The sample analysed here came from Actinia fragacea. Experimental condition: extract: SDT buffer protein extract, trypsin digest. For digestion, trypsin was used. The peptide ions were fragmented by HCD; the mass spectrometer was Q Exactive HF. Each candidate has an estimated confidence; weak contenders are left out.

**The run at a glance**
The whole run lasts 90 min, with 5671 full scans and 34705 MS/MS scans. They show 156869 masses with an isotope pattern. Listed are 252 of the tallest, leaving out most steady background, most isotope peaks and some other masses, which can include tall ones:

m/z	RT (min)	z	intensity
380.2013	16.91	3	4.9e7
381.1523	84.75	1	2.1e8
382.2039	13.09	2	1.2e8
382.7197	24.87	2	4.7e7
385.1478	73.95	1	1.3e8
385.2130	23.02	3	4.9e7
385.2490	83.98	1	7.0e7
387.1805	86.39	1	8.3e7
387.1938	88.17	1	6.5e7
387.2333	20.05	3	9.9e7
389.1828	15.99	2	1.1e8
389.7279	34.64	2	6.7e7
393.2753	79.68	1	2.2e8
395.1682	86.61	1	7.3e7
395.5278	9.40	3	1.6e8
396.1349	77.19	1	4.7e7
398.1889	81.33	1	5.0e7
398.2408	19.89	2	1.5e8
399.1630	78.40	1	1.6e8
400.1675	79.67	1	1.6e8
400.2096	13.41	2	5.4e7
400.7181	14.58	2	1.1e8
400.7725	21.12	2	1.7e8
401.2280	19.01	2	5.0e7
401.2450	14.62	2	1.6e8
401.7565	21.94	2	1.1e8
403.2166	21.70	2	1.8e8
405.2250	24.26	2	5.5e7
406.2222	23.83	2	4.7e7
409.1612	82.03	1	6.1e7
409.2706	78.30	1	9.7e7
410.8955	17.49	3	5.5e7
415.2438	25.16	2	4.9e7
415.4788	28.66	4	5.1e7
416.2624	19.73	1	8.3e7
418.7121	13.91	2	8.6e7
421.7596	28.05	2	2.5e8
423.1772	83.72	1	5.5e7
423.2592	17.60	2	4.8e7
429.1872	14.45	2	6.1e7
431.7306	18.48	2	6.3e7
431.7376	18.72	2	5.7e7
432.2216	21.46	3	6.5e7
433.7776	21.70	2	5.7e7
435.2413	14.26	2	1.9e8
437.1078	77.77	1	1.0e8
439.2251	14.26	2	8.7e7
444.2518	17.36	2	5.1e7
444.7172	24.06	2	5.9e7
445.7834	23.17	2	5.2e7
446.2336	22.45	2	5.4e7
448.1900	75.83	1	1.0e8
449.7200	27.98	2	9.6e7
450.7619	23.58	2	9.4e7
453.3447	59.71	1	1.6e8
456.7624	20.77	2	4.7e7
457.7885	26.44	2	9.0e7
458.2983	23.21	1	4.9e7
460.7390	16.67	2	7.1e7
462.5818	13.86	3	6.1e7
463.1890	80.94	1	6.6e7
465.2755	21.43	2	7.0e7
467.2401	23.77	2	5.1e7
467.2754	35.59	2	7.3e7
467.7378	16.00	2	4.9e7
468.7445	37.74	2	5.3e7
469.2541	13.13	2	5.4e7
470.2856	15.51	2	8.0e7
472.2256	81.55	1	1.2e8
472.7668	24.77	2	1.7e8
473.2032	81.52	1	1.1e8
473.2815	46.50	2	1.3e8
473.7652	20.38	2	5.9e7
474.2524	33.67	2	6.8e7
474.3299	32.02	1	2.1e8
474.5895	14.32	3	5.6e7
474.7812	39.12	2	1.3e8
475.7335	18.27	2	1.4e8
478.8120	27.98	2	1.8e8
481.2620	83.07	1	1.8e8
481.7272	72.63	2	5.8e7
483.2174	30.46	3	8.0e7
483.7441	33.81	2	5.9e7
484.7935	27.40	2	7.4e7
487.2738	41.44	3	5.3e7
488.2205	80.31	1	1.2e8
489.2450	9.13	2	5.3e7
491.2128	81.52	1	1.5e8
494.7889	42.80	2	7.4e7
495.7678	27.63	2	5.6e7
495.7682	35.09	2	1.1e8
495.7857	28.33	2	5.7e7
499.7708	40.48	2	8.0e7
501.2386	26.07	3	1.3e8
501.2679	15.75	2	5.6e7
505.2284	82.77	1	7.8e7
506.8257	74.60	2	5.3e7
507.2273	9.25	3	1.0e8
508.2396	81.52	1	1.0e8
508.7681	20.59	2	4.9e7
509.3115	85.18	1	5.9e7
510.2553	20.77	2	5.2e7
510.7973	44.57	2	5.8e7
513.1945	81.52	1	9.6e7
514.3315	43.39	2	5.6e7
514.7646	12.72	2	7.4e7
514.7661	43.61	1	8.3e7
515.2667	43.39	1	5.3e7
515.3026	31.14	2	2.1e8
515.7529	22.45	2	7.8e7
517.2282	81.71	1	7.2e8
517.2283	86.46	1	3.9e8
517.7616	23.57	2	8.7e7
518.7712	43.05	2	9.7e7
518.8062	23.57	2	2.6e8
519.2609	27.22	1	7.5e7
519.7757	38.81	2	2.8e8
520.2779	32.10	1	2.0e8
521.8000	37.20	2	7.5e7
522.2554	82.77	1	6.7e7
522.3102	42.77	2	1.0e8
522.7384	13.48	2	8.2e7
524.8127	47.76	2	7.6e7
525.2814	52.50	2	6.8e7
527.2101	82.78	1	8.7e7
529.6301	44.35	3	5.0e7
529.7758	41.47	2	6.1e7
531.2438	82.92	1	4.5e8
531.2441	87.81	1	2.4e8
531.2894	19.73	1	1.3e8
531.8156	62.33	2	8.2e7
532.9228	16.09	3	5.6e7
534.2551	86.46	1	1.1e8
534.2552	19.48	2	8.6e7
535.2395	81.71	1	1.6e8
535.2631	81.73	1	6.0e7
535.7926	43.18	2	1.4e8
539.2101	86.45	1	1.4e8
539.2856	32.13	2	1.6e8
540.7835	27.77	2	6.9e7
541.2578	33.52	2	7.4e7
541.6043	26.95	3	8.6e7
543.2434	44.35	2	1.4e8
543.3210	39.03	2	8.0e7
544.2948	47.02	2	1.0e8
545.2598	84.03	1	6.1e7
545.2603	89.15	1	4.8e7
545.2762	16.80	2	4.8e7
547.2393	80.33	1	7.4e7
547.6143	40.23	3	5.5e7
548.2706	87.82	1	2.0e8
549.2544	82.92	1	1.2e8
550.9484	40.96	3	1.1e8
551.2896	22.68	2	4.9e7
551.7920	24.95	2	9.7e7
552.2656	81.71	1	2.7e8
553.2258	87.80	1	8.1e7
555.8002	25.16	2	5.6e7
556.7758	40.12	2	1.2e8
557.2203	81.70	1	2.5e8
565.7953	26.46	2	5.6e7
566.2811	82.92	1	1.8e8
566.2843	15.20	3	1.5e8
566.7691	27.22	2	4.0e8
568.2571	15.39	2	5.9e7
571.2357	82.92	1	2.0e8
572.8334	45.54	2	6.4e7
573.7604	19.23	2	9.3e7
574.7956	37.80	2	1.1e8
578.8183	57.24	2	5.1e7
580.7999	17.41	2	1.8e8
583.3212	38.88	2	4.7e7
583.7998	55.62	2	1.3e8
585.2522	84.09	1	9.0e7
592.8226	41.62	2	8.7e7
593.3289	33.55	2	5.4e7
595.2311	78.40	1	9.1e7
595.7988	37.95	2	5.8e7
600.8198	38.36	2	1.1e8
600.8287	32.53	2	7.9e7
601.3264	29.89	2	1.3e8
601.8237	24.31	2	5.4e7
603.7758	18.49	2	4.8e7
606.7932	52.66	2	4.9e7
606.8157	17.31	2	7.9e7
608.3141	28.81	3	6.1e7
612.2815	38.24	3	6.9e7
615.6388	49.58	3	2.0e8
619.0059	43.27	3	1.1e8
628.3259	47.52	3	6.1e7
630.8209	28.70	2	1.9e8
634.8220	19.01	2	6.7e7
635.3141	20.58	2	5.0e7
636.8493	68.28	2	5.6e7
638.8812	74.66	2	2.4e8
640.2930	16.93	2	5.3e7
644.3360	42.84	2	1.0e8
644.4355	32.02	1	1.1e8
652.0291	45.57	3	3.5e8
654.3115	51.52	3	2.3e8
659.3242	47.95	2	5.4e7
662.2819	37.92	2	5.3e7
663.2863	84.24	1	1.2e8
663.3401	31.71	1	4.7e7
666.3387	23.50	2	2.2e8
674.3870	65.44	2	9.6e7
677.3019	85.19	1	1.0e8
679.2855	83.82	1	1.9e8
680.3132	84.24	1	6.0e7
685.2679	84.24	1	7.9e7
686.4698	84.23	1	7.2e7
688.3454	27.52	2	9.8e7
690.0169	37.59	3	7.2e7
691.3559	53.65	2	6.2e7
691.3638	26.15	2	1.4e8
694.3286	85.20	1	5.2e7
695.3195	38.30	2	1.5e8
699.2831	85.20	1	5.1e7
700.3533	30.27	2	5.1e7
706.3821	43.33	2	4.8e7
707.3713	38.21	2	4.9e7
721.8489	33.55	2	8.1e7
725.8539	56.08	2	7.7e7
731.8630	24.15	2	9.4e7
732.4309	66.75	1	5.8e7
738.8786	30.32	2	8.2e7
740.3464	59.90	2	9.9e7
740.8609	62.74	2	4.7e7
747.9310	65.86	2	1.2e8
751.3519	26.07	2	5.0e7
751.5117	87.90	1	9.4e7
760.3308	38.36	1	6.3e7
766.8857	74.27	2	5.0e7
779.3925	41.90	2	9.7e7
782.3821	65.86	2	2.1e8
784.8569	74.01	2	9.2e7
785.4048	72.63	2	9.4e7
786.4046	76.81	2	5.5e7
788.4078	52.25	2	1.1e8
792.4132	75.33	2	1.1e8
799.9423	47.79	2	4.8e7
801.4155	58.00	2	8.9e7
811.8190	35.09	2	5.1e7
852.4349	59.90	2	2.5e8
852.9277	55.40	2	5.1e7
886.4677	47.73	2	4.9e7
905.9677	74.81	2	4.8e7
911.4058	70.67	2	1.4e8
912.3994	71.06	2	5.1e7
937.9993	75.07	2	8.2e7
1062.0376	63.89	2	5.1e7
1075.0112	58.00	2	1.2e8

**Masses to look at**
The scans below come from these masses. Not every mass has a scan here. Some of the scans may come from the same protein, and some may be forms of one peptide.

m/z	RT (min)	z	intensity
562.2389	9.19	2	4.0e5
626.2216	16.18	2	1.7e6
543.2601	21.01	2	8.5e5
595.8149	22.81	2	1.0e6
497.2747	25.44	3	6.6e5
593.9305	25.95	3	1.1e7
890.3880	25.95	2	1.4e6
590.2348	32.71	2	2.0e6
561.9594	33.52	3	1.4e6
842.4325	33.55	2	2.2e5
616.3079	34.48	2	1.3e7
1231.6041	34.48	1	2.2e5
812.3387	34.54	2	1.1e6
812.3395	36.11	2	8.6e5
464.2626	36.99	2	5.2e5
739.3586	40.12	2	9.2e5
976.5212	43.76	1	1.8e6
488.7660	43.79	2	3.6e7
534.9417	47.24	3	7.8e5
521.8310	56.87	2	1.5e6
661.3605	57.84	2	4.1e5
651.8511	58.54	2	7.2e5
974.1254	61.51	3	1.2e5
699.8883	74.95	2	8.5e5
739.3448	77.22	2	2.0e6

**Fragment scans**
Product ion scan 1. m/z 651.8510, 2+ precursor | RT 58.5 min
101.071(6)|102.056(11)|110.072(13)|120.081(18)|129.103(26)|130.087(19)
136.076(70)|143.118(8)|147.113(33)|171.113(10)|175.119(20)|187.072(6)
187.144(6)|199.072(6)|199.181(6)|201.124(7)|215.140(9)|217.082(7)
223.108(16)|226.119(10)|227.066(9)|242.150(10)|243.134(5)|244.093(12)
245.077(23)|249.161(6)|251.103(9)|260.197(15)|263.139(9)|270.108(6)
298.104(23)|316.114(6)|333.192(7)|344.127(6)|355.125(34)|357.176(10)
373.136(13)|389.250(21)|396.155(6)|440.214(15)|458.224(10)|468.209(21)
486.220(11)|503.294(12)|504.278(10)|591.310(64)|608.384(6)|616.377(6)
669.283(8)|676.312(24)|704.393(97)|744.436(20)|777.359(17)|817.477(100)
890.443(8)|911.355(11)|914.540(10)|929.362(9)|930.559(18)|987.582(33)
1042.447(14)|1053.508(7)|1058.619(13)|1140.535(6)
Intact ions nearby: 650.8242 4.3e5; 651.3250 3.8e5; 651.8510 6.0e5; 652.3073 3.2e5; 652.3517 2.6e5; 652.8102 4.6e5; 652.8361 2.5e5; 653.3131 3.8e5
Fragment annotation: y7 (817.477); y6 (704.393); y5 (591.310); b4-H2O (355.125); y9 (987.582); b3-H2O (298.104); b2 (245.077); y3 (389.250); b5-H2O (468.209); y1 (175.119); y8 (930.559); y10 (1058.619); b4 (373.136); internal DAG (244.093); b5 (486.220); a1 (102.056); internal DAGL (357.176); y4 (504.278); a5 (458.224); internal AGL (242.150); internal GL (171.113); b2-H2O (227.066); internal TL (215.140); internal GL-CO (143.118); a2 (217.082); internal LS (201.124); internal DA (187.072); internal TL-CO (187.144); b3 (316.114)
Candidates, best first:
- EDAGLLLSDTLR (confidence 99%)

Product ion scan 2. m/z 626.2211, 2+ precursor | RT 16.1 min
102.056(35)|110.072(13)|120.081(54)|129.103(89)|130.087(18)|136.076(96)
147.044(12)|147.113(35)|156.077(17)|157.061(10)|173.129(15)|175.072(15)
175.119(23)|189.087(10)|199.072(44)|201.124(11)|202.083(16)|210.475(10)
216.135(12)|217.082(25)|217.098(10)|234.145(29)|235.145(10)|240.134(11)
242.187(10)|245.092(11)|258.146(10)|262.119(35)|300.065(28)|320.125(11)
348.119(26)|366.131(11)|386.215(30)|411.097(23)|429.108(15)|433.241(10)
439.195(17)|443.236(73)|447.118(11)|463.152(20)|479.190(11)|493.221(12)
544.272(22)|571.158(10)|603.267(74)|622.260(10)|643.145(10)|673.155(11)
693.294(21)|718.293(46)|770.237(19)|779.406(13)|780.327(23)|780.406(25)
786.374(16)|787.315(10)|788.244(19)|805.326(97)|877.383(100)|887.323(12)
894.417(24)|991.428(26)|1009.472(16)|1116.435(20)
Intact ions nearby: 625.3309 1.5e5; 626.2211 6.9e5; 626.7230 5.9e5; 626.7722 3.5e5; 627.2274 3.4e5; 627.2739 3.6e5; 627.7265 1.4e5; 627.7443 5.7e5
Fragment annotation: y7 (805.326); y5 (603.267); y4 (443.236); y6 (718.293); imm(E) (102.056); y3 (386.215); b3-H2O (300.065); y1 (175.119); b4-H2O (429.108); b4 (447.118); y7-H2O (787.315)
Candidates, best first:
- C[+39.9949]SSESDC[+57.0215]GPNR (confidence 70%)

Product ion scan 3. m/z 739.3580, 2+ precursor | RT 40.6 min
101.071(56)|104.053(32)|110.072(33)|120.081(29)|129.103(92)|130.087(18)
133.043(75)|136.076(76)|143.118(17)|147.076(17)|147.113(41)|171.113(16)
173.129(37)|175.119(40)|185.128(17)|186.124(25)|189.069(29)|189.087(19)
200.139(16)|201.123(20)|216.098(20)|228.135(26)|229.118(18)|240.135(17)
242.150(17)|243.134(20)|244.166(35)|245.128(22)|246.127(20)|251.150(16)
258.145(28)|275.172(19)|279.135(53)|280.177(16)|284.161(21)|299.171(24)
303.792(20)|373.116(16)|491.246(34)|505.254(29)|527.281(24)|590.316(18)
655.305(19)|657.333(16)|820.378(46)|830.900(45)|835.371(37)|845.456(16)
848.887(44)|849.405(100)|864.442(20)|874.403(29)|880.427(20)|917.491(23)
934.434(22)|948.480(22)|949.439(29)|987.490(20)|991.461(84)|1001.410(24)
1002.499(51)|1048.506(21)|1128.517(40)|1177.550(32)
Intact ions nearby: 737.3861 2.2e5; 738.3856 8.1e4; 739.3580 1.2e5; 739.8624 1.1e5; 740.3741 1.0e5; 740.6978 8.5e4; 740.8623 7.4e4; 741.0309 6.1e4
Fragment annotation: y7 (849.405); y1-H2O (129.103); imm(C(cam)) (133.043); imm(Q) (101.071); y1 (147.113); y4 (491.246); imm(M) (104.053); b2 (189.069); y2-NH3 (258.145); y8 (948.480); y2 (275.172); y5 (590.316); y1-NH3 (130.087)
Candidates, best first:
- MGLNNVC[+57.0215]VVTDQK (confidence 99%)

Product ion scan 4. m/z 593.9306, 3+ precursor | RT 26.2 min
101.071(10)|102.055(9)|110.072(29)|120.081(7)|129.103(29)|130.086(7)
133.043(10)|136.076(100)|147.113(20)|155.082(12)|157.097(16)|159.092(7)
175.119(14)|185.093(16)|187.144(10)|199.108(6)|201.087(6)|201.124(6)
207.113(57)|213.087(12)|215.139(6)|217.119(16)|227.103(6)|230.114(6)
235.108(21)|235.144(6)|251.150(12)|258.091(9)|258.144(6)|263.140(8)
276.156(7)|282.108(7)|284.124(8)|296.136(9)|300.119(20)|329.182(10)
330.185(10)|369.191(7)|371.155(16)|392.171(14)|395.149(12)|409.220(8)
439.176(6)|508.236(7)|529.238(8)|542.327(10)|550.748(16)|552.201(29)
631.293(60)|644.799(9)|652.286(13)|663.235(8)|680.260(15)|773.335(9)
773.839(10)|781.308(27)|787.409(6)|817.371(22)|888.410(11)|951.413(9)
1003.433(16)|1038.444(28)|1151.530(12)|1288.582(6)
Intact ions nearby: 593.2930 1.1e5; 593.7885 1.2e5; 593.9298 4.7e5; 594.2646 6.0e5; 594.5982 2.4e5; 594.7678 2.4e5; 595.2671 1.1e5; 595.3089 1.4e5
Fragment annotation: imm(Y) (136.076); a2 (207.113); y4 (552.201); imm(H) (110.072); y9 (1038.444); y6 (781.308); b2 (235.108); y5 (680.260); y1 (175.119); y3 (392.171); internal PC[+57.0215]HLSG (652.286); internal PC[+57.0215]H (395.149); y10 (1151.530); internal HL (251.150); imm(C(cam)) (133.043); y13²⁺ iso1 (773.839); imm(Q) (101.071); internal IT-CO (187.144); y8 (951.413); y11²⁺ (644.799); y13²⁺ (773.335); internal PC[+57.0215] (258.091); y5-NH3 (663.235); internal PC[+57.0215]HL (508.236); internal IT (215.139); internal LS (201.124); internal LSG (258.144); internal TQ (230.114); y11 (1288.582)
Candidates, best first:
- YAPC[+57.0215]HLSGITQC[+57.0215]GC[+57.0215]R (confidence 99%)

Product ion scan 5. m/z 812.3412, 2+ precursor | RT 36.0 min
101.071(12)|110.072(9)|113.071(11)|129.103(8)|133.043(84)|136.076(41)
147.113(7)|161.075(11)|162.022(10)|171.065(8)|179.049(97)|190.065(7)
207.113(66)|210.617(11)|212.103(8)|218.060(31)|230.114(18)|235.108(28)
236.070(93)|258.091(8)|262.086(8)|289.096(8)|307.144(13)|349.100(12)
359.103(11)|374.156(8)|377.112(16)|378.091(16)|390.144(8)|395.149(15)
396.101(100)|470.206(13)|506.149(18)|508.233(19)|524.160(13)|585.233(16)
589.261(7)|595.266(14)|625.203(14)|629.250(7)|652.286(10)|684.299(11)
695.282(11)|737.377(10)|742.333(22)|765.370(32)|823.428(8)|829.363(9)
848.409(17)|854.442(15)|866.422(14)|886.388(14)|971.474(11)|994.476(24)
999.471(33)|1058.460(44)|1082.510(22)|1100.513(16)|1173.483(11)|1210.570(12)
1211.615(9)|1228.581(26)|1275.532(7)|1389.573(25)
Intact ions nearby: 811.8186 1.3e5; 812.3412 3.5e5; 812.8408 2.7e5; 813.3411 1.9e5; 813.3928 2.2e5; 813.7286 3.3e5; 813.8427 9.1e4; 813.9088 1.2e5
Against scan 4, the neutral mass is about 156.10 Da lighter. Recurring here: scan 4's b2. Moved by the same mass, divided by the ion's charge: scan 4's y3 to 236.070 (y2 here), y4 to 396.101 (y3 here), y5 to 524.160 (y4 here), y6 to 625.203 (y5 here), y13²⁺ to 695.282 (y12²⁺ here).
Fragment annotation: y3 (396.101); y1 (179.049); y2 (236.070); imm(C(cam)) (133.043); a2 (207.113); imm(Y) (136.076); b9 (999.471); y2-H2O (218.060); b2 (235.108); b11 (1228.581); y12 (1389.573); b6 (742.333); b10-H2O (1082.510); internal PC[+57.0215]HL (508.233); y4-H2O (506.149); internal TQ (230.114); y3-H2O (378.091); b10 (1100.513); internal PC[+57.0215]H (395.149); internal PC[+57.0215]HLS (595.266); b8 (886.388); y5 (625.203); y4 (524.160); imm(Q) (101.071); b11-H2O (1210.570); y12²⁺ (695.282); a9 (971.474); internal PC[+57.0215]HLSG (652.286); b7 (829.363); imm(H) (110.072); internal TQ-H2O (212.103); internal TQC[+57.0215] (390.144); internal QC[+57.0215] (289.096); internal PC[+57.0215] (258.091); b5 (629.250)
Candidates, best first:
- YAPC[+57.0215]HLSGITQC[+57.0215]GC[+57.0215] (confidence 99%)

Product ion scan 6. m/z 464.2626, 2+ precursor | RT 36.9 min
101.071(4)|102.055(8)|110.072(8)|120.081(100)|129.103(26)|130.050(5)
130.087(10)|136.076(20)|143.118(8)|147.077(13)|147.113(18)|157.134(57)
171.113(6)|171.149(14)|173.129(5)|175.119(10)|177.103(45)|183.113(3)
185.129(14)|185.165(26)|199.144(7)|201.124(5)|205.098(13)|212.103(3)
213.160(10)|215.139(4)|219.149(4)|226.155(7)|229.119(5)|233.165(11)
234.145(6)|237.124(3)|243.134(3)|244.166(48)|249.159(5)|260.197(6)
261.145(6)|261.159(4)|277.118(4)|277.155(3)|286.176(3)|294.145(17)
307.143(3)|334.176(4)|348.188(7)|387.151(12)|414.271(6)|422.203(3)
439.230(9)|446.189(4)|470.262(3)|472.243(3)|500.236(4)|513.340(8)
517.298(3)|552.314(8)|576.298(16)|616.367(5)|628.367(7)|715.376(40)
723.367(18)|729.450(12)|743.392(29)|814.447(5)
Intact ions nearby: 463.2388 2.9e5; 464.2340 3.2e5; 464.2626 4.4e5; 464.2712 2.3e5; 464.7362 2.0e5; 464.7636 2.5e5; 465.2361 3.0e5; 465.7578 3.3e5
Fragment annotation: a2 (157.134); y2 (244.166); y7 (743.392); y1-H2O (129.103); y1 (147.113); b2 (185.129); internal DDVG (387.151); y1-NH3 (130.087); y5 (513.340); y2-H2O (226.155); y6 (628.367); y4 (414.271)
Candidates, best first:
- ALDDVGLPK (confidence 99%)

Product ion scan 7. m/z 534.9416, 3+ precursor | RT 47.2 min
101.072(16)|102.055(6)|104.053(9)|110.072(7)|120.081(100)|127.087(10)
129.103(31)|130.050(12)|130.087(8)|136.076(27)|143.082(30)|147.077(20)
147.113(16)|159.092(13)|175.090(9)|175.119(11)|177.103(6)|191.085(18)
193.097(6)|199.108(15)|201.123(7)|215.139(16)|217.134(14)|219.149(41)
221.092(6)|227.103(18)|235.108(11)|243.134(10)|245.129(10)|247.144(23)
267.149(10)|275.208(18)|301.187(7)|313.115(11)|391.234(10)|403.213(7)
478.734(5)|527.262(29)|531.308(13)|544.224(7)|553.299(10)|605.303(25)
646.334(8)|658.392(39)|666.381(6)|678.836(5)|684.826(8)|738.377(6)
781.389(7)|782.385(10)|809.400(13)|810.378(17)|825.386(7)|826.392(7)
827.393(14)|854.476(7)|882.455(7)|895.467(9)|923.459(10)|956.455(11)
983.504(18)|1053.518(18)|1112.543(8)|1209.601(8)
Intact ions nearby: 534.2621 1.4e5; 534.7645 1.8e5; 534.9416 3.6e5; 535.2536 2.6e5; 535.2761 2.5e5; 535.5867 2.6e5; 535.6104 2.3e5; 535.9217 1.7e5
Fragment annotation: imm(F) (120.081); a2 (219.149); y1-H2O (129.103); imm(Y) (136.076); y10²⁺ (605.303); b2 (247.144); y8 (983.504); y2 (275.208); y1 (147.113); y4 (553.299); y9 (1112.543); y1-NH3 (130.087); y10 (1209.601); y7 (882.455); internal PETTD (544.224); imm(E) (102.055); y5 (666.381); y11²⁺ (678.836)
Candidates, best first:
- VFFPETTDIYDKK (confidence 99%)

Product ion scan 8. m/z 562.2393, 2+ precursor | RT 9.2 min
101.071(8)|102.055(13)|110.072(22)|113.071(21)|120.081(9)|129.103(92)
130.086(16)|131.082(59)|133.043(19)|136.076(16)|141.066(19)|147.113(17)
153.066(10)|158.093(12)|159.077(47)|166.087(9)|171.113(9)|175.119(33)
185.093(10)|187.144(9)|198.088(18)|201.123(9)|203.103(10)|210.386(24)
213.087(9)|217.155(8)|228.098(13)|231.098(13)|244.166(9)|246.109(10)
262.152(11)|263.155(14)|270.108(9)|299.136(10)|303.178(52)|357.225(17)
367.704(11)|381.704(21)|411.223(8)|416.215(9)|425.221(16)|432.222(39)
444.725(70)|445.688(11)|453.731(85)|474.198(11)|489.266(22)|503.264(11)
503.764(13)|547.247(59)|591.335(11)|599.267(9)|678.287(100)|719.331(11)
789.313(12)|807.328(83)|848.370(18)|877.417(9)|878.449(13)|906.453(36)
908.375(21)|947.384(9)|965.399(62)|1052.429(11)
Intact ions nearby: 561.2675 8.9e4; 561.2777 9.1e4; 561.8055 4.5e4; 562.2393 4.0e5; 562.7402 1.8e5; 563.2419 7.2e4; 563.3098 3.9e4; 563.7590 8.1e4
Fragment annotation: y5 (678.287); y6 (807.328); y8 (965.399); a2 (131.082); y4 (547.247); y2 (303.178); b2 (159.077); y3 (432.222); y1 (175.119); y7 (908.375); b2-H2O (141.066); b3-H2O (198.088); imm(E) (102.055); internal TE (231.098); internal SGT-H2O (228.098); y6-H2O (789.313); y1-NH3 (158.093); y8-H2O²⁺ (474.198); y9 (1052.429); y7-H2O²⁺ (445.688); b4-H2O (299.136); internal SGT (246.109); internal TE-CO (203.103); y8-H2O (947.384); internal TE-H2O (213.087); imm(Q) (101.071)
Candidates, best first:
- ASGTEMDEQR (confidence 99%)

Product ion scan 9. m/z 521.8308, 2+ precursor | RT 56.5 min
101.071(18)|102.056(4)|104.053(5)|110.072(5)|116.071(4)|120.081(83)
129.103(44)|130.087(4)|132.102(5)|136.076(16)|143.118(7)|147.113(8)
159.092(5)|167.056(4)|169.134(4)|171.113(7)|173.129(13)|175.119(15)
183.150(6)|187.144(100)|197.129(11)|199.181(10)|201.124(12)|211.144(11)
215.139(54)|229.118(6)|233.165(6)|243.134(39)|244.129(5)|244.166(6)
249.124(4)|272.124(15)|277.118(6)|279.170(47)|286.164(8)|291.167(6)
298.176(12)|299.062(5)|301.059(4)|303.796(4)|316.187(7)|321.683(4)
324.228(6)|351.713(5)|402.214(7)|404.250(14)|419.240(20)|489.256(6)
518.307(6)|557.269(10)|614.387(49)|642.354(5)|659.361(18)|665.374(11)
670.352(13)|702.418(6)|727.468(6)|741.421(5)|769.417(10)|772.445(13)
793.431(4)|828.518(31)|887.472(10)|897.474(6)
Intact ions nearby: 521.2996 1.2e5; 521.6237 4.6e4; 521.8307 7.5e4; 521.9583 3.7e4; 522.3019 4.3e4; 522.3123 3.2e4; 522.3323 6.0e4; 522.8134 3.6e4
Fragment annotation: a2 (187.144); b2 (215.139); y6 (614.387); y1-H2O (129.103); y8 (828.518); y4 (404.250); b3-H2O (298.176); b2-H2O (197.129); y1 (147.113); b3 (316.187); y3 (291.167); internal IPI (324.228); y7 (727.468); y1-NH3 (130.087)
Candidates, best first:
- TITIPIIGSK (confidence 99%)

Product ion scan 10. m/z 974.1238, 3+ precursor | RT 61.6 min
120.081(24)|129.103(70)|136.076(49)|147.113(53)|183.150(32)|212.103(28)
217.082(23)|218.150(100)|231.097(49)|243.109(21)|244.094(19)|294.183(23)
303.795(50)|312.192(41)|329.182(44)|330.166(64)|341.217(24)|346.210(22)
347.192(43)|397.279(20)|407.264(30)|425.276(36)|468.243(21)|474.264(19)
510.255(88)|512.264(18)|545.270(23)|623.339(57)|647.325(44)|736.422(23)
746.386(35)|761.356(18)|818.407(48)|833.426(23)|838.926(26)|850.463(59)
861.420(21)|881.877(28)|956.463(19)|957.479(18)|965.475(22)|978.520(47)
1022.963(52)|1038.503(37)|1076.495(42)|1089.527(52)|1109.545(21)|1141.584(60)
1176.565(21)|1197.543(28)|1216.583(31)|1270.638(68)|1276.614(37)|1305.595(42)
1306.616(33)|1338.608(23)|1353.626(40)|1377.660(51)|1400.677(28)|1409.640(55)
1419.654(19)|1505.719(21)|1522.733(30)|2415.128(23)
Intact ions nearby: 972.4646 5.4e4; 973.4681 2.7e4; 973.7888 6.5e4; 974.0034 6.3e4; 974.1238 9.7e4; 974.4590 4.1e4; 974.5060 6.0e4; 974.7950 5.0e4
Fragment annotation: y2 (218.150); y4 (510.255); y1-H2O (129.103); y10 (1270.638); y3-NH3 (330.166); y9 (1141.584); y7 (850.463); y5 (623.339); y1 (147.113); b10 (1089.527); imm(Y) (136.076); internal TE (231.097); y8 (978.520); b6 (647.325); y3-H2O (329.182); y3 (347.192); b12 (1305.595); b7 (746.386); b2 (212.103); internal NLL (341.217); y7-NH3 (833.426); b10²⁺ (545.270); internal SE (217.082); y6 (736.422); b11 (1176.565); internal QN (243.109); b8 (861.420); b13 (1419.654); internal EN (244.094); b9-NH3 (957.479)
Candidates, best first:
- NPNAHLVDLDSENTEEYQNLLYEAK via the M+1 peak (confidence 50%)
- NPNAHLVDLDSEN[+0.9840]TEEYQNLLYEAK (confidence 45%)

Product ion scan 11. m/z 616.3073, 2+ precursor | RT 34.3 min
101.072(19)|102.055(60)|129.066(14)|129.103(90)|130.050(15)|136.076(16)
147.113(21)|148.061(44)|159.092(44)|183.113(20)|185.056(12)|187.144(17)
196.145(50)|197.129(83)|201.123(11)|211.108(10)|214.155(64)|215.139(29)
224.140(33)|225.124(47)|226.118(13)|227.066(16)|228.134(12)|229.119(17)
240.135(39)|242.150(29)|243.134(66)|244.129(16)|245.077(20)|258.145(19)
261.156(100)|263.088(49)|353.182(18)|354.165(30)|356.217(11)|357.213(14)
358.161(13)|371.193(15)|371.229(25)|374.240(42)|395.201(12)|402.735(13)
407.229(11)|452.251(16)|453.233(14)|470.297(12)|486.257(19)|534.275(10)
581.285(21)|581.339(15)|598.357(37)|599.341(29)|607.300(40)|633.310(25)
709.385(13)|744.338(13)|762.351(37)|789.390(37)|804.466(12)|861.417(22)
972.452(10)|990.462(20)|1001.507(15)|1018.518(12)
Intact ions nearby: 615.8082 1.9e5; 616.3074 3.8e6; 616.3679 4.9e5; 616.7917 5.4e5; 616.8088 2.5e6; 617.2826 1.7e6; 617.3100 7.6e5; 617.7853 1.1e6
Fragment annotation: a2 (214.155); imm(E) (102.055); y2 (263.088); b2-NH3 (225.124); y1 (148.061); parent-H2O²⁺ (607.300); y6 (762.351); b2-H2O (224.140); b3-NH3 (354.165); b2 (242.150); y5 (633.310); internal EKI (371.229); y7 (861.417); y8 (990.462); y2-H2O (245.077); a1 (101.072); internal EVEK (486.257); b3-H2O (353.182); b4-H2O (452.251); y1-H2O (130.050); b3 (371.193); internal VEK (357.213); b4-NH3 (453.233); internal EVE (358.161); b6-H2O (709.385); y6-H2O (744.338); internal VEKI (470.297); y8-H2O (972.452)
Candidates, best first:
- QLEVEKIEDE (confidence 99%)

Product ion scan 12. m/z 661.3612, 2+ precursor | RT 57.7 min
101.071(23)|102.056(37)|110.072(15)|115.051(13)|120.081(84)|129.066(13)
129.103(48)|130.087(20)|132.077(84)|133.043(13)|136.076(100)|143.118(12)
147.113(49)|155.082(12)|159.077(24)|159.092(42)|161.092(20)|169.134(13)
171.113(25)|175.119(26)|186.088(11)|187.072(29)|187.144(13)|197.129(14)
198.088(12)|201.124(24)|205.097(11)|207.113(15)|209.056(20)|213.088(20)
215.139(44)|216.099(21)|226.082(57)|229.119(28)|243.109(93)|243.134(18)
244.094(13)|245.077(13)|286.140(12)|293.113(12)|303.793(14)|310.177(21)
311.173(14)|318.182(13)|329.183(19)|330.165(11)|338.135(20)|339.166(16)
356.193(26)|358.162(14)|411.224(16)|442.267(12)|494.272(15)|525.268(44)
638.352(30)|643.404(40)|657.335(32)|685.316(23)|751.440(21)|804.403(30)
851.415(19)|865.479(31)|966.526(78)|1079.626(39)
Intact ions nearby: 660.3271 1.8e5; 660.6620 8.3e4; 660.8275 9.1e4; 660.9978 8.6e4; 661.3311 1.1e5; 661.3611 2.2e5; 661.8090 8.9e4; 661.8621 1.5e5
Fragment annotation: imm(Y) (136.076); b2 (243.109); y8 (966.526); b2-NH3 (226.082); y1 (147.113); y1-H2O (129.103); y4 (525.268); y7 (865.479); y5 (638.352); b3 (356.193); imm(Q) (101.071); y6 (751.440); y2 (310.177); y1-NH3 (130.087); internal LTN (329.183); b3-NH3 (339.166); y3 (411.224); internal LTN-H2O (311.173); internal LTNL (442.267)
Candidates, best first:
- NQLTNLLNTYK (confidence 99%)

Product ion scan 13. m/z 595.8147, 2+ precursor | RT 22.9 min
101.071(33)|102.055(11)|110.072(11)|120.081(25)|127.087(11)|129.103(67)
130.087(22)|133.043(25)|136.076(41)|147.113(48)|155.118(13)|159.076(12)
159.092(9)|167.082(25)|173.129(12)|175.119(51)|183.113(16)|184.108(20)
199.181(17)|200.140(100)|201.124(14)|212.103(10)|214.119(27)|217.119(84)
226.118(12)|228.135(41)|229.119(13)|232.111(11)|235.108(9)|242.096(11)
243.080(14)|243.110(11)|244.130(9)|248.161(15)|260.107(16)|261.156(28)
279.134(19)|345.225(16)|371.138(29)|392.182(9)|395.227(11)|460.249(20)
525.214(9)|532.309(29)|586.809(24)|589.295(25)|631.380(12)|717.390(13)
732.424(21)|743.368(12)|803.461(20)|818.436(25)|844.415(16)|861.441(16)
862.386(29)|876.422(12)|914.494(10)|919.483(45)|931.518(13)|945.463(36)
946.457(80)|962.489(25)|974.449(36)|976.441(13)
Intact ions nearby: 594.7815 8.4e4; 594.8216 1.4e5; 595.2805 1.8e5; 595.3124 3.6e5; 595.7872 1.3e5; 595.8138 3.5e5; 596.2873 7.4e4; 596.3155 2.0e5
Fragment annotation: y1-H2O (129.103); y1 (147.113); a1 (101.071); y5 (532.309); b3-NH3 (371.138); y2 (261.156); parent-H2O²⁺ (586.809); y1-NH3 (130.087); y7 (732.424); y8 (803.461); b2 (260.107); b2-NH3 (243.080); y9 (931.518); y6 (631.380); b2-H2O (242.096); a2 (232.111); y9-NH3 (914.494); y2-NH3 (244.130)
Candidates, best first:
- QMQATVSAINK (confidence 99%)

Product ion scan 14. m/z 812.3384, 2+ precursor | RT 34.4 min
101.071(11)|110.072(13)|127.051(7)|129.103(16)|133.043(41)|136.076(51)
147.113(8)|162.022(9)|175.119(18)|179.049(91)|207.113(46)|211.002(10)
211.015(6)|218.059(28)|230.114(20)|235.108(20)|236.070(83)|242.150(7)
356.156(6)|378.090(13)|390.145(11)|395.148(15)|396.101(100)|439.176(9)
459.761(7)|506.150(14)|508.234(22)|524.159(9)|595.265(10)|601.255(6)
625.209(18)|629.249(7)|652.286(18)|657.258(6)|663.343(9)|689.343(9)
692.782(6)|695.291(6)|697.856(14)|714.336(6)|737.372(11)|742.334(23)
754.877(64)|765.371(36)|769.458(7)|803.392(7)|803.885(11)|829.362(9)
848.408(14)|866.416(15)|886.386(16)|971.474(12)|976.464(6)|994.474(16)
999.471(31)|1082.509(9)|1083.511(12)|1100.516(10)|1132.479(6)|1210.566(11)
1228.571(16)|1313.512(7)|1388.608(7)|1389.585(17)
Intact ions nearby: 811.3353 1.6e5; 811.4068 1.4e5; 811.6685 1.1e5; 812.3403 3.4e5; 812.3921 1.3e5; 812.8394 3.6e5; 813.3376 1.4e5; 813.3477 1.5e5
The same precursor as scan 5, but 2 min earlier. Recurring here: scan 5's b10, b11, y1, y2, y3, y4, y5 and y12²⁺.
Fragment annotation: y3 (396.101); y1 (179.049); y2 (236.070); imm(Y) (136.076); a2 (207.113); imm(C(cam)) (133.043); b9 (999.471); y2-H2O (218.059); b6 (742.334); internal PC[+57.0215]HL (508.234); internal TQ (230.114); b2 (235.108); internal PC[+57.0215]HLSG (652.286); y5 (625.209); b8 (886.386); b11 (1228.571); internal PC[+57.0215]H (395.148); y4-H2O (506.150); imm(H) (110.072); y3-H2O (378.090); a9 (971.474); b10-H2O iso1 (1083.511); b11-H2O (1210.566); imm(Q) (101.071); internal TQC[+57.0215] (390.145); internal PC[+57.0215]HLS (595.265); b10 (1100.516); b10-H2O (1082.509); y4 (524.159); b7 (829.362); b12 (1388.608); b5 (629.249); y12²⁺ (695.291); a6 (714.336); y10 (1132.479); a5 (601.255)
Candidates, best first:
- YAPC[+57.0215]HLSGITQC[+57.0215]GC[+57.0215] (confidence 99%)

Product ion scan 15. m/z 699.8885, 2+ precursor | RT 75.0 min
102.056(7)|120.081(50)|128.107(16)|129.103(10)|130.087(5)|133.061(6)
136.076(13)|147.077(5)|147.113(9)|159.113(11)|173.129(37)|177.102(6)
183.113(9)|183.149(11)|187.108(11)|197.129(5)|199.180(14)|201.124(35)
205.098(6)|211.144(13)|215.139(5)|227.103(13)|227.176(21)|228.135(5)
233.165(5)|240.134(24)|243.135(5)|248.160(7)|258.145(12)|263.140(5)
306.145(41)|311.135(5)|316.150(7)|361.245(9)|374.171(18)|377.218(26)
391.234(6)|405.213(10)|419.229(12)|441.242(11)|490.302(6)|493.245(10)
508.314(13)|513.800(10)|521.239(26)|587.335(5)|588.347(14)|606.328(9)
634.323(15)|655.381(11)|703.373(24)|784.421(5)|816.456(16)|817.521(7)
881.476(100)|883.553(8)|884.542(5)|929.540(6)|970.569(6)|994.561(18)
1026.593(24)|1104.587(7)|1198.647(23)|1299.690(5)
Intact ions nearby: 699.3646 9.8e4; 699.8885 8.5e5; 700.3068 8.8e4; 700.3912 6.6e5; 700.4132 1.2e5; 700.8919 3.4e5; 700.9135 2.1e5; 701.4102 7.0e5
Fragment annotation: y7 (881.476); imm(F) (120.081); internal TGF (306.145); a2 (173.129); b2 (201.124); a4 (377.218); internal PEFF (521.239); b3-H2O (240.134); y10 (1198.647); internal PEF (374.171); y8 (994.561); internal PEFFI (634.323); y4 (508.314); internal PE (227.103); internal LP (211.144); internal TGFL (419.229); b3 (258.145); y5 (655.381); internal LP-CO (183.149); y7²⁺ (441.242); b4 (405.213); y1-H2O (129.103); y1 (147.113); y3 (361.245); b2-H2O (183.113); imm(E) (102.056); y2 (248.160); internal GF (205.098); y4-H2O (490.302); internal GF-CO (177.102); internal IT-H2O (197.129); y6 (784.421); y11 (1299.690); y1-NH3 (130.087); internal IT (215.139)
Candidates, best first:
- VTGFLPEFFITK (confidence 99%)

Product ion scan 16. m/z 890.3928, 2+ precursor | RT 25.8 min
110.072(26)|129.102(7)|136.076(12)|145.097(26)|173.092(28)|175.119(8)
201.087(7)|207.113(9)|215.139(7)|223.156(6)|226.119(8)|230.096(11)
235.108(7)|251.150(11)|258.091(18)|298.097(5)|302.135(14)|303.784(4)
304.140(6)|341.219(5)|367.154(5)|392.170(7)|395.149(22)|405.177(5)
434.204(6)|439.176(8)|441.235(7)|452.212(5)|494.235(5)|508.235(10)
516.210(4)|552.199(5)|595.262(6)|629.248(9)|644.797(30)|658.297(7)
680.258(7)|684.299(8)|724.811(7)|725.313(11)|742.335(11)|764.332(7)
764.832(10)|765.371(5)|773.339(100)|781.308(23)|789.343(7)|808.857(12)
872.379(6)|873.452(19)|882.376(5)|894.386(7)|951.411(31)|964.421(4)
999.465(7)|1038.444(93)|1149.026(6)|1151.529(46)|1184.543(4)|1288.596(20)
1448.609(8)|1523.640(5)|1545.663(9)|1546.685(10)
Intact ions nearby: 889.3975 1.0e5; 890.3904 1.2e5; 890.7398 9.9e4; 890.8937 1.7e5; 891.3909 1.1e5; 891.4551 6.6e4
Same neutral mass as scan 4, at another charge and at about the same time. The peaks in common include scan 4's y5, y6, y8, y9, y10, y11, y11²⁺ and y13²⁺.
Fragment annotation: y13²⁺ (773.339); y9 (1038.444); y10 (1151.529); y8 (951.411); y11²⁺ (644.797); imm(H) (110.072); y6 (781.308); internal PC[+57.0215]H (395.149); y11 (1288.596); internal PC[+57.0215] (258.091); y14²⁺ (808.857); imm(Y) (136.076); y12²⁺ iso1 (725.313); b6 (742.335); internal HL (251.150); internal PC[+57.0215]-CO (230.096); y13-NH3²⁺ (764.832); internal PC[+57.0215]HL (508.235); b5 (629.248); a2 (207.113); y13 (1545.663); y1 (175.119); y12 (1448.609); b9 (999.465); y13-H2O²⁺ (764.332); y12²⁺ (724.811); y3 (392.170); internal IT (215.139); y5 (680.258); y7 (894.386); b2 (235.108); internal PC[+57.0215]HLS (595.262); internal HL-CO (223.156); internal C[+57.0215]H (298.097); y4 (552.199)
Candidates, best first:
- YAPC[+57.0215]HLSGITQC[+57.0215]GC[+57.0215]R (confidence 99%)

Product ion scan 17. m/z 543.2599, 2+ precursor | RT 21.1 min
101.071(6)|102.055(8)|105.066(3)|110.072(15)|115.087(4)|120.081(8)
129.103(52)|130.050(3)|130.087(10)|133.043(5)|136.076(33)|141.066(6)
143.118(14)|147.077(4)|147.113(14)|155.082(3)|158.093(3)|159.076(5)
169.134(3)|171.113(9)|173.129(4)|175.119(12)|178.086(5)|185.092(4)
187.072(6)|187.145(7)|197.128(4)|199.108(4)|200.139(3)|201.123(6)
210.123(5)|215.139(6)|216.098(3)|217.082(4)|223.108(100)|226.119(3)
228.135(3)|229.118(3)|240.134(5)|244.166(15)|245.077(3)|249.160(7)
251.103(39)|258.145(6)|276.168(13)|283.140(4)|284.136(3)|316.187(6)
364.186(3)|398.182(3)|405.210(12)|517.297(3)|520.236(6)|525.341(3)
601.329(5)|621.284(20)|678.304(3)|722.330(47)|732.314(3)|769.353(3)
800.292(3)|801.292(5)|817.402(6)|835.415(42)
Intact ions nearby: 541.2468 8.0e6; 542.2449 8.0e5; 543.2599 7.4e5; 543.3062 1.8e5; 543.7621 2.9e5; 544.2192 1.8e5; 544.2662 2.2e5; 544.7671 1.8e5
Fragment annotation: a2 (223.108); y6 (722.330); y7 (835.415); b2 (251.103); imm(Y) (136.076); y5 (621.284); y2 (276.168); y1 (175.119); y3 (405.210); imm(E) (102.055); internal LT-CO (187.145); y4 (520.236); internal LTT (316.187); internal LT (215.139); y7-H2O (817.402); internal LT-H2O (197.128); internal TD (217.082); internal DE (245.077); b3 (364.186); y1-NH3 (158.093)
Candidates, best first:
- SYLTTDETR (confidence 99%)

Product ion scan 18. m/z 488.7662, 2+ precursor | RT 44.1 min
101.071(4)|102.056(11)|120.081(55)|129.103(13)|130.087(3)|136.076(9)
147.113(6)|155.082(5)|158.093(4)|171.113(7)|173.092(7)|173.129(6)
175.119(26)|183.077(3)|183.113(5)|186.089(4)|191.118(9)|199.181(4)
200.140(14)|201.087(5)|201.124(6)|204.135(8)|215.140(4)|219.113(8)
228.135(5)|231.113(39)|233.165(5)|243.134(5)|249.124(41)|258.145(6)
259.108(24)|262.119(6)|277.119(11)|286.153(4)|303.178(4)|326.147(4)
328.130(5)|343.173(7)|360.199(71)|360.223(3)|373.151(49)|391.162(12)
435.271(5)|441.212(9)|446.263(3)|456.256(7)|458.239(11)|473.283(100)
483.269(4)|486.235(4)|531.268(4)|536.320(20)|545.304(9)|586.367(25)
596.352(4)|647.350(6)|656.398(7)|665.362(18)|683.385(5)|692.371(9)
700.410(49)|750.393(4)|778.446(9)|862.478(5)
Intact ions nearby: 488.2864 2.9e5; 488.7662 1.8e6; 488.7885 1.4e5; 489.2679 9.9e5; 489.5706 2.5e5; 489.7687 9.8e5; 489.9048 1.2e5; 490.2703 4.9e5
Fragment annotation: y4 (473.283); y3 (360.199); imm(F) (120.081); y6 (700.410); b3-H2O (373.151); a2 (249.124); y1 (175.119); y5 (586.367); b2-H2O (259.108); internal NI-CO (200.140); b3 (391.162); b2 (277.119); a1 (102.056); y3-NH3 (343.173); y4-NH3 (456.256); internal LG (171.113); internal FN (262.119); y6-NH3 (683.385); internal NI (228.135); imm(Q) (101.071); y2 (303.178); y1-NH3 (158.093); internal GQ (186.089); y2-NH3 (286.153); b4-H2O (486.235)
Candidates, best first:
- EFNILGQR (confidence 99%)

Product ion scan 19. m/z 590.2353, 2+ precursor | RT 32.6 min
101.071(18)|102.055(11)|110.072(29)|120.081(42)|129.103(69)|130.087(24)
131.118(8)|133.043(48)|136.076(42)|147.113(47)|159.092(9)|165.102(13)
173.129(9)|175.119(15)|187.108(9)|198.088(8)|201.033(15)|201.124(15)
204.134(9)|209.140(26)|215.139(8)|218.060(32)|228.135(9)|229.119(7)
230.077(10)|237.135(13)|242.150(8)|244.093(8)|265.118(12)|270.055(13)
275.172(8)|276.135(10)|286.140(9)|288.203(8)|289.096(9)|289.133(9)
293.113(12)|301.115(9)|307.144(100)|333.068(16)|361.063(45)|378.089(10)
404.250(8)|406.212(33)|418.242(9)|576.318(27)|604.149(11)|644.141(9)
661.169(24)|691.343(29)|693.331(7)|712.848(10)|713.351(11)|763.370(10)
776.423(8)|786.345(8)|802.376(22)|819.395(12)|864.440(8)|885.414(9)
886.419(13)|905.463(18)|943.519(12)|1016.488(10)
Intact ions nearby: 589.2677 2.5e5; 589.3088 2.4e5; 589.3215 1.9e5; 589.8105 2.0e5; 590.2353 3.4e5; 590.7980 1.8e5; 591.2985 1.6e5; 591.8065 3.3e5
Fragment annotation: y2 (307.144); y1-H2O (129.103); a1 (133.043); y1 (147.113); y3 (406.212); b2 (218.060); y6 (691.343); y5 (576.318); b6 (661.169); y1-NH3 (130.087); y7 (802.376); b5 (604.149); b3 (378.089); y2-H2O (289.133); internal DGL (286.140); b6-NH3 (644.141)
Candidates, best first:
- C[+57.0215]GC[+57.0215]Q[-17.0265]DGLVC[+57.0215]K (confidence 75%)

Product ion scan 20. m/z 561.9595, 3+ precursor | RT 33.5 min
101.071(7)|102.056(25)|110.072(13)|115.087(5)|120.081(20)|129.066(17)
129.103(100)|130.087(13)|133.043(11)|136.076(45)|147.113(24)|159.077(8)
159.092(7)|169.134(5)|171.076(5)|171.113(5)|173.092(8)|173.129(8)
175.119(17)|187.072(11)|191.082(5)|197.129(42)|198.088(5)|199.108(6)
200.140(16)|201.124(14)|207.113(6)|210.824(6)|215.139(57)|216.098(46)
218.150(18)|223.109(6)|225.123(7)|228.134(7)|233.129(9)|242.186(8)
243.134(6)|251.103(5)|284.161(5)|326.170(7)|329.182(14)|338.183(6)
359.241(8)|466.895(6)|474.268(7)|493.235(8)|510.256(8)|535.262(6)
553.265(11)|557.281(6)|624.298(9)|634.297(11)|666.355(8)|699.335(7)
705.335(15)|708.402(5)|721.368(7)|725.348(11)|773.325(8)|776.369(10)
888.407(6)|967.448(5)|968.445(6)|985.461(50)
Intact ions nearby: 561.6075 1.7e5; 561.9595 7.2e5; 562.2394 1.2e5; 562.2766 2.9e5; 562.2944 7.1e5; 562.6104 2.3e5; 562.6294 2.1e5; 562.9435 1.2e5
Fragment annotation: y1-H2O (129.103); a2 (215.139); y8 (985.461); imm(Y) (136.076); a1 (102.056); y1 (147.113); y2 (218.150); y2-H2O (200.140); y3-H2O (329.182); y2-NH3 (201.124); y1-NH3 (130.087); y6 (725.348); y5 (624.298); y8²⁺ (493.235); y4 (510.256); b3-H2O (326.170); b2-H2O (225.123); y12²⁺ (721.368); b2 (243.134); y8-NH3 (968.445); y7 (888.407); y9²⁺ (557.281); y8-H2O (967.448)
Candidates, best first:
- EITNLKPYTNYEAK (confidence 99%)
Another precursor seems to contribute: THGVSAINEAAC[+57.0215]DIAR [z=3] - y1 (175.119); y3 (359.241); y4 (474.268); y5 (634.297); b7 (666.355); y6 (705.335); y7 (776.369)

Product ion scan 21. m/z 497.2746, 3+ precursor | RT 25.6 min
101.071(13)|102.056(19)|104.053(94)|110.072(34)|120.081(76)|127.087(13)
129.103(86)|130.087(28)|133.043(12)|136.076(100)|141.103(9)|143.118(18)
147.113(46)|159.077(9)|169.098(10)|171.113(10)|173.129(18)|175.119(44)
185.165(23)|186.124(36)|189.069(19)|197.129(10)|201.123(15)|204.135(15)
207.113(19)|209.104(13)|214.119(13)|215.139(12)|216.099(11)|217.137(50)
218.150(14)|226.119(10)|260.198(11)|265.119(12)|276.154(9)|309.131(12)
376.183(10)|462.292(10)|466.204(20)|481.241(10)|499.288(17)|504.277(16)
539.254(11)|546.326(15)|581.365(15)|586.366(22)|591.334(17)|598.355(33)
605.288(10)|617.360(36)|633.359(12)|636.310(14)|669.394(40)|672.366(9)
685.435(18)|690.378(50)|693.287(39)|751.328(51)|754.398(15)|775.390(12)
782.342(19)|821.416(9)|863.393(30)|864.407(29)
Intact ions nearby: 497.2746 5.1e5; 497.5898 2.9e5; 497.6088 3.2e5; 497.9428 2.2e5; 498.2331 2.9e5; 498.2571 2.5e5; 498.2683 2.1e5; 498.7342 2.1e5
Fragment annotation: imm(M) (104.053); y1-H2O (129.103); y8 (690.378); y1 (147.113); b7 (669.394); b6 (598.355); y1-NH3 (130.087); imm(E) (102.056); b5 (499.288); y6 (546.326); y2-NH3 (201.123); y2 (218.150); y7 (633.359); y9 (821.416)
Candidates, best first:
- KAEIGVAMGSGTAVAK (confidence 99%)

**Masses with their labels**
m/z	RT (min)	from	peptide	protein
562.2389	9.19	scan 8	ASGTEMDEQR	Ras GTPase-activating-like protein IQGAP1 isoform X1 (A0A6P8IA18)
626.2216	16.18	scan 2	C[+39.9949]SSESDC[+57.0215]GPNR (uncertain)	Uncharacterized protein LOC116303311 (A0A6P8INS9), if the peptide is right
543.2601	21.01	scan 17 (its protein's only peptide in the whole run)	SYLTTDETR	Snake venom metalloproteinase H4-like (A0A6P8J2T2) (rests on one peptide)
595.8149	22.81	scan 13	QMQATVSAINK	Ras GTPase-activating-like protein IQGAP1 isoform X1 (A0A6P8IA18)
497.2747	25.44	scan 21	KAEIGVAMGSGTAVAK	Calcium-transporting ATPase (A0A6P8J171)
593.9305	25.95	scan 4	YAPC[+57.0215]HLSGITQC[+57.0215]GC[+57.0215]R	Uncharacterized protein LOC116303311 (A0A6P8INS9)
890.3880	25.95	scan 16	YAPC[+57.0215]HLSGITQC[+57.0215]GC[+57.0215]R	Uncharacterized protein LOC116303311 (A0A6P8INS9)
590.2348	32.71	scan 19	C[+57.0215]GC[+57.0215]Q[-17.0265]DGLVC[+57.0215]K (uncertain)	Uncharacterized protein LOC116303311 (A0A6P8INS9), if the peptide is right
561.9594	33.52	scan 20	EITNLKPYTNYEAK	Uncharacterized protein LOC116286842 (A0A6P8GYK1)
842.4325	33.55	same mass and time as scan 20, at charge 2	EITNLKPYTNYEAK	Uncharacterized protein LOC116286842 (A0A6P8GYK1)
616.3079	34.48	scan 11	QLEVEKIEDE	Uncharacterized protein LOC116303311 (A0A6P8INS9)
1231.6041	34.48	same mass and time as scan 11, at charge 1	QLEVEKIEDE	Uncharacterized protein LOC116303311 (A0A6P8INS9)
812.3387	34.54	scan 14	YAPC[+57.0215]HLSGITQC[+57.0215]GC[+57.0215]	Uncharacterized protein LOC116303311 (A0A6P8INS9)
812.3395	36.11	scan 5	YAPC[+57.0215]HLSGITQC[+57.0215]GC[+57.0215]	Uncharacterized protein LOC116303311 (A0A6P8INS9)
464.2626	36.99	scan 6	ALDDVGLPK	Ras GTPase-activating-like protein IQGAP1 isoform X1 (A0A6P8IA18)
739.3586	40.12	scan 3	MGLNNVC[+57.0215]VVTDQK	hydroxyacid-oxoacid transhydrogenase (A0A6P8HB39)
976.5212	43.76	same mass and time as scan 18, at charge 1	EFNILGQR	Uncharacterized protein LOC116303311 (A0A6P8INS9)
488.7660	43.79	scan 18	EFNILGQR	Uncharacterized protein LOC116303311 (A0A6P8INS9)
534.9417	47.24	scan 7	VFFPETTDIYDKK	Ras GTPase-activating-like protein IQGAP1 isoform X1 (A0A6P8IA18)
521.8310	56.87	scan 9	TITIPIIGSK	Uncharacterized protein LOC116303311 (A0A6P8INS9)
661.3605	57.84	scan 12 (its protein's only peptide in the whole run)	NQLTNLLNTYK	Golgin subfamily A member 2-like (A0A6P8IZH5) (rests on one peptide)
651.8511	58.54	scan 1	EDAGLLLSDTLR	hydroxyacid-oxoacid transhydrogenase (A0A6P8HB39)
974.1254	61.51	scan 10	NPNAHLVDLDSENTEEYQNLLYEAK via the M+1 peak (uncertain)	Ras GTPase-activating-like protein IQGAP1 isoform X1 (A0A6P8IA18)
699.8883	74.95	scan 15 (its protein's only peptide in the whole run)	VTGFLPEFFITK	Probable cytokinin riboside 5'-monophosphate phosphoribohydrolase LOGL1 (A0A6P8I429) (rests on one peptide)
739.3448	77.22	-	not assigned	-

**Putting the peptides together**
- Scans 1 and 3: 2 peptides of hydroxyacid-oxoacid transhydrogenase (LOC116290005, A0A6P8HB39, Actinia tenebrosa). These scans cover residues 78-90 and 404-415 of its 475 residues.
- Scans 4, 5, 9, 11, 14, 16 and 18: 5 peptides of Uncharacterized protein LOC116303311 (LOC116303311, A0A6P8INS9, Actinia tenebrosa). These scans cover residues 58-72, 82-89, 101-110 and 177-186 of its 195 residues. Scans 2 and 19 may belong here too.
- Scans 6, 7, 8, 10 and 13: 5 peptides of Ras GTPase-activating-like protein IQGAP1 isoform X1 (LOC116297454, A0A6P8IA18, Actinia tenebrosa). These scans cover residues 29-38, 125-146, 245-269 and 403-413 of its 1705 residues.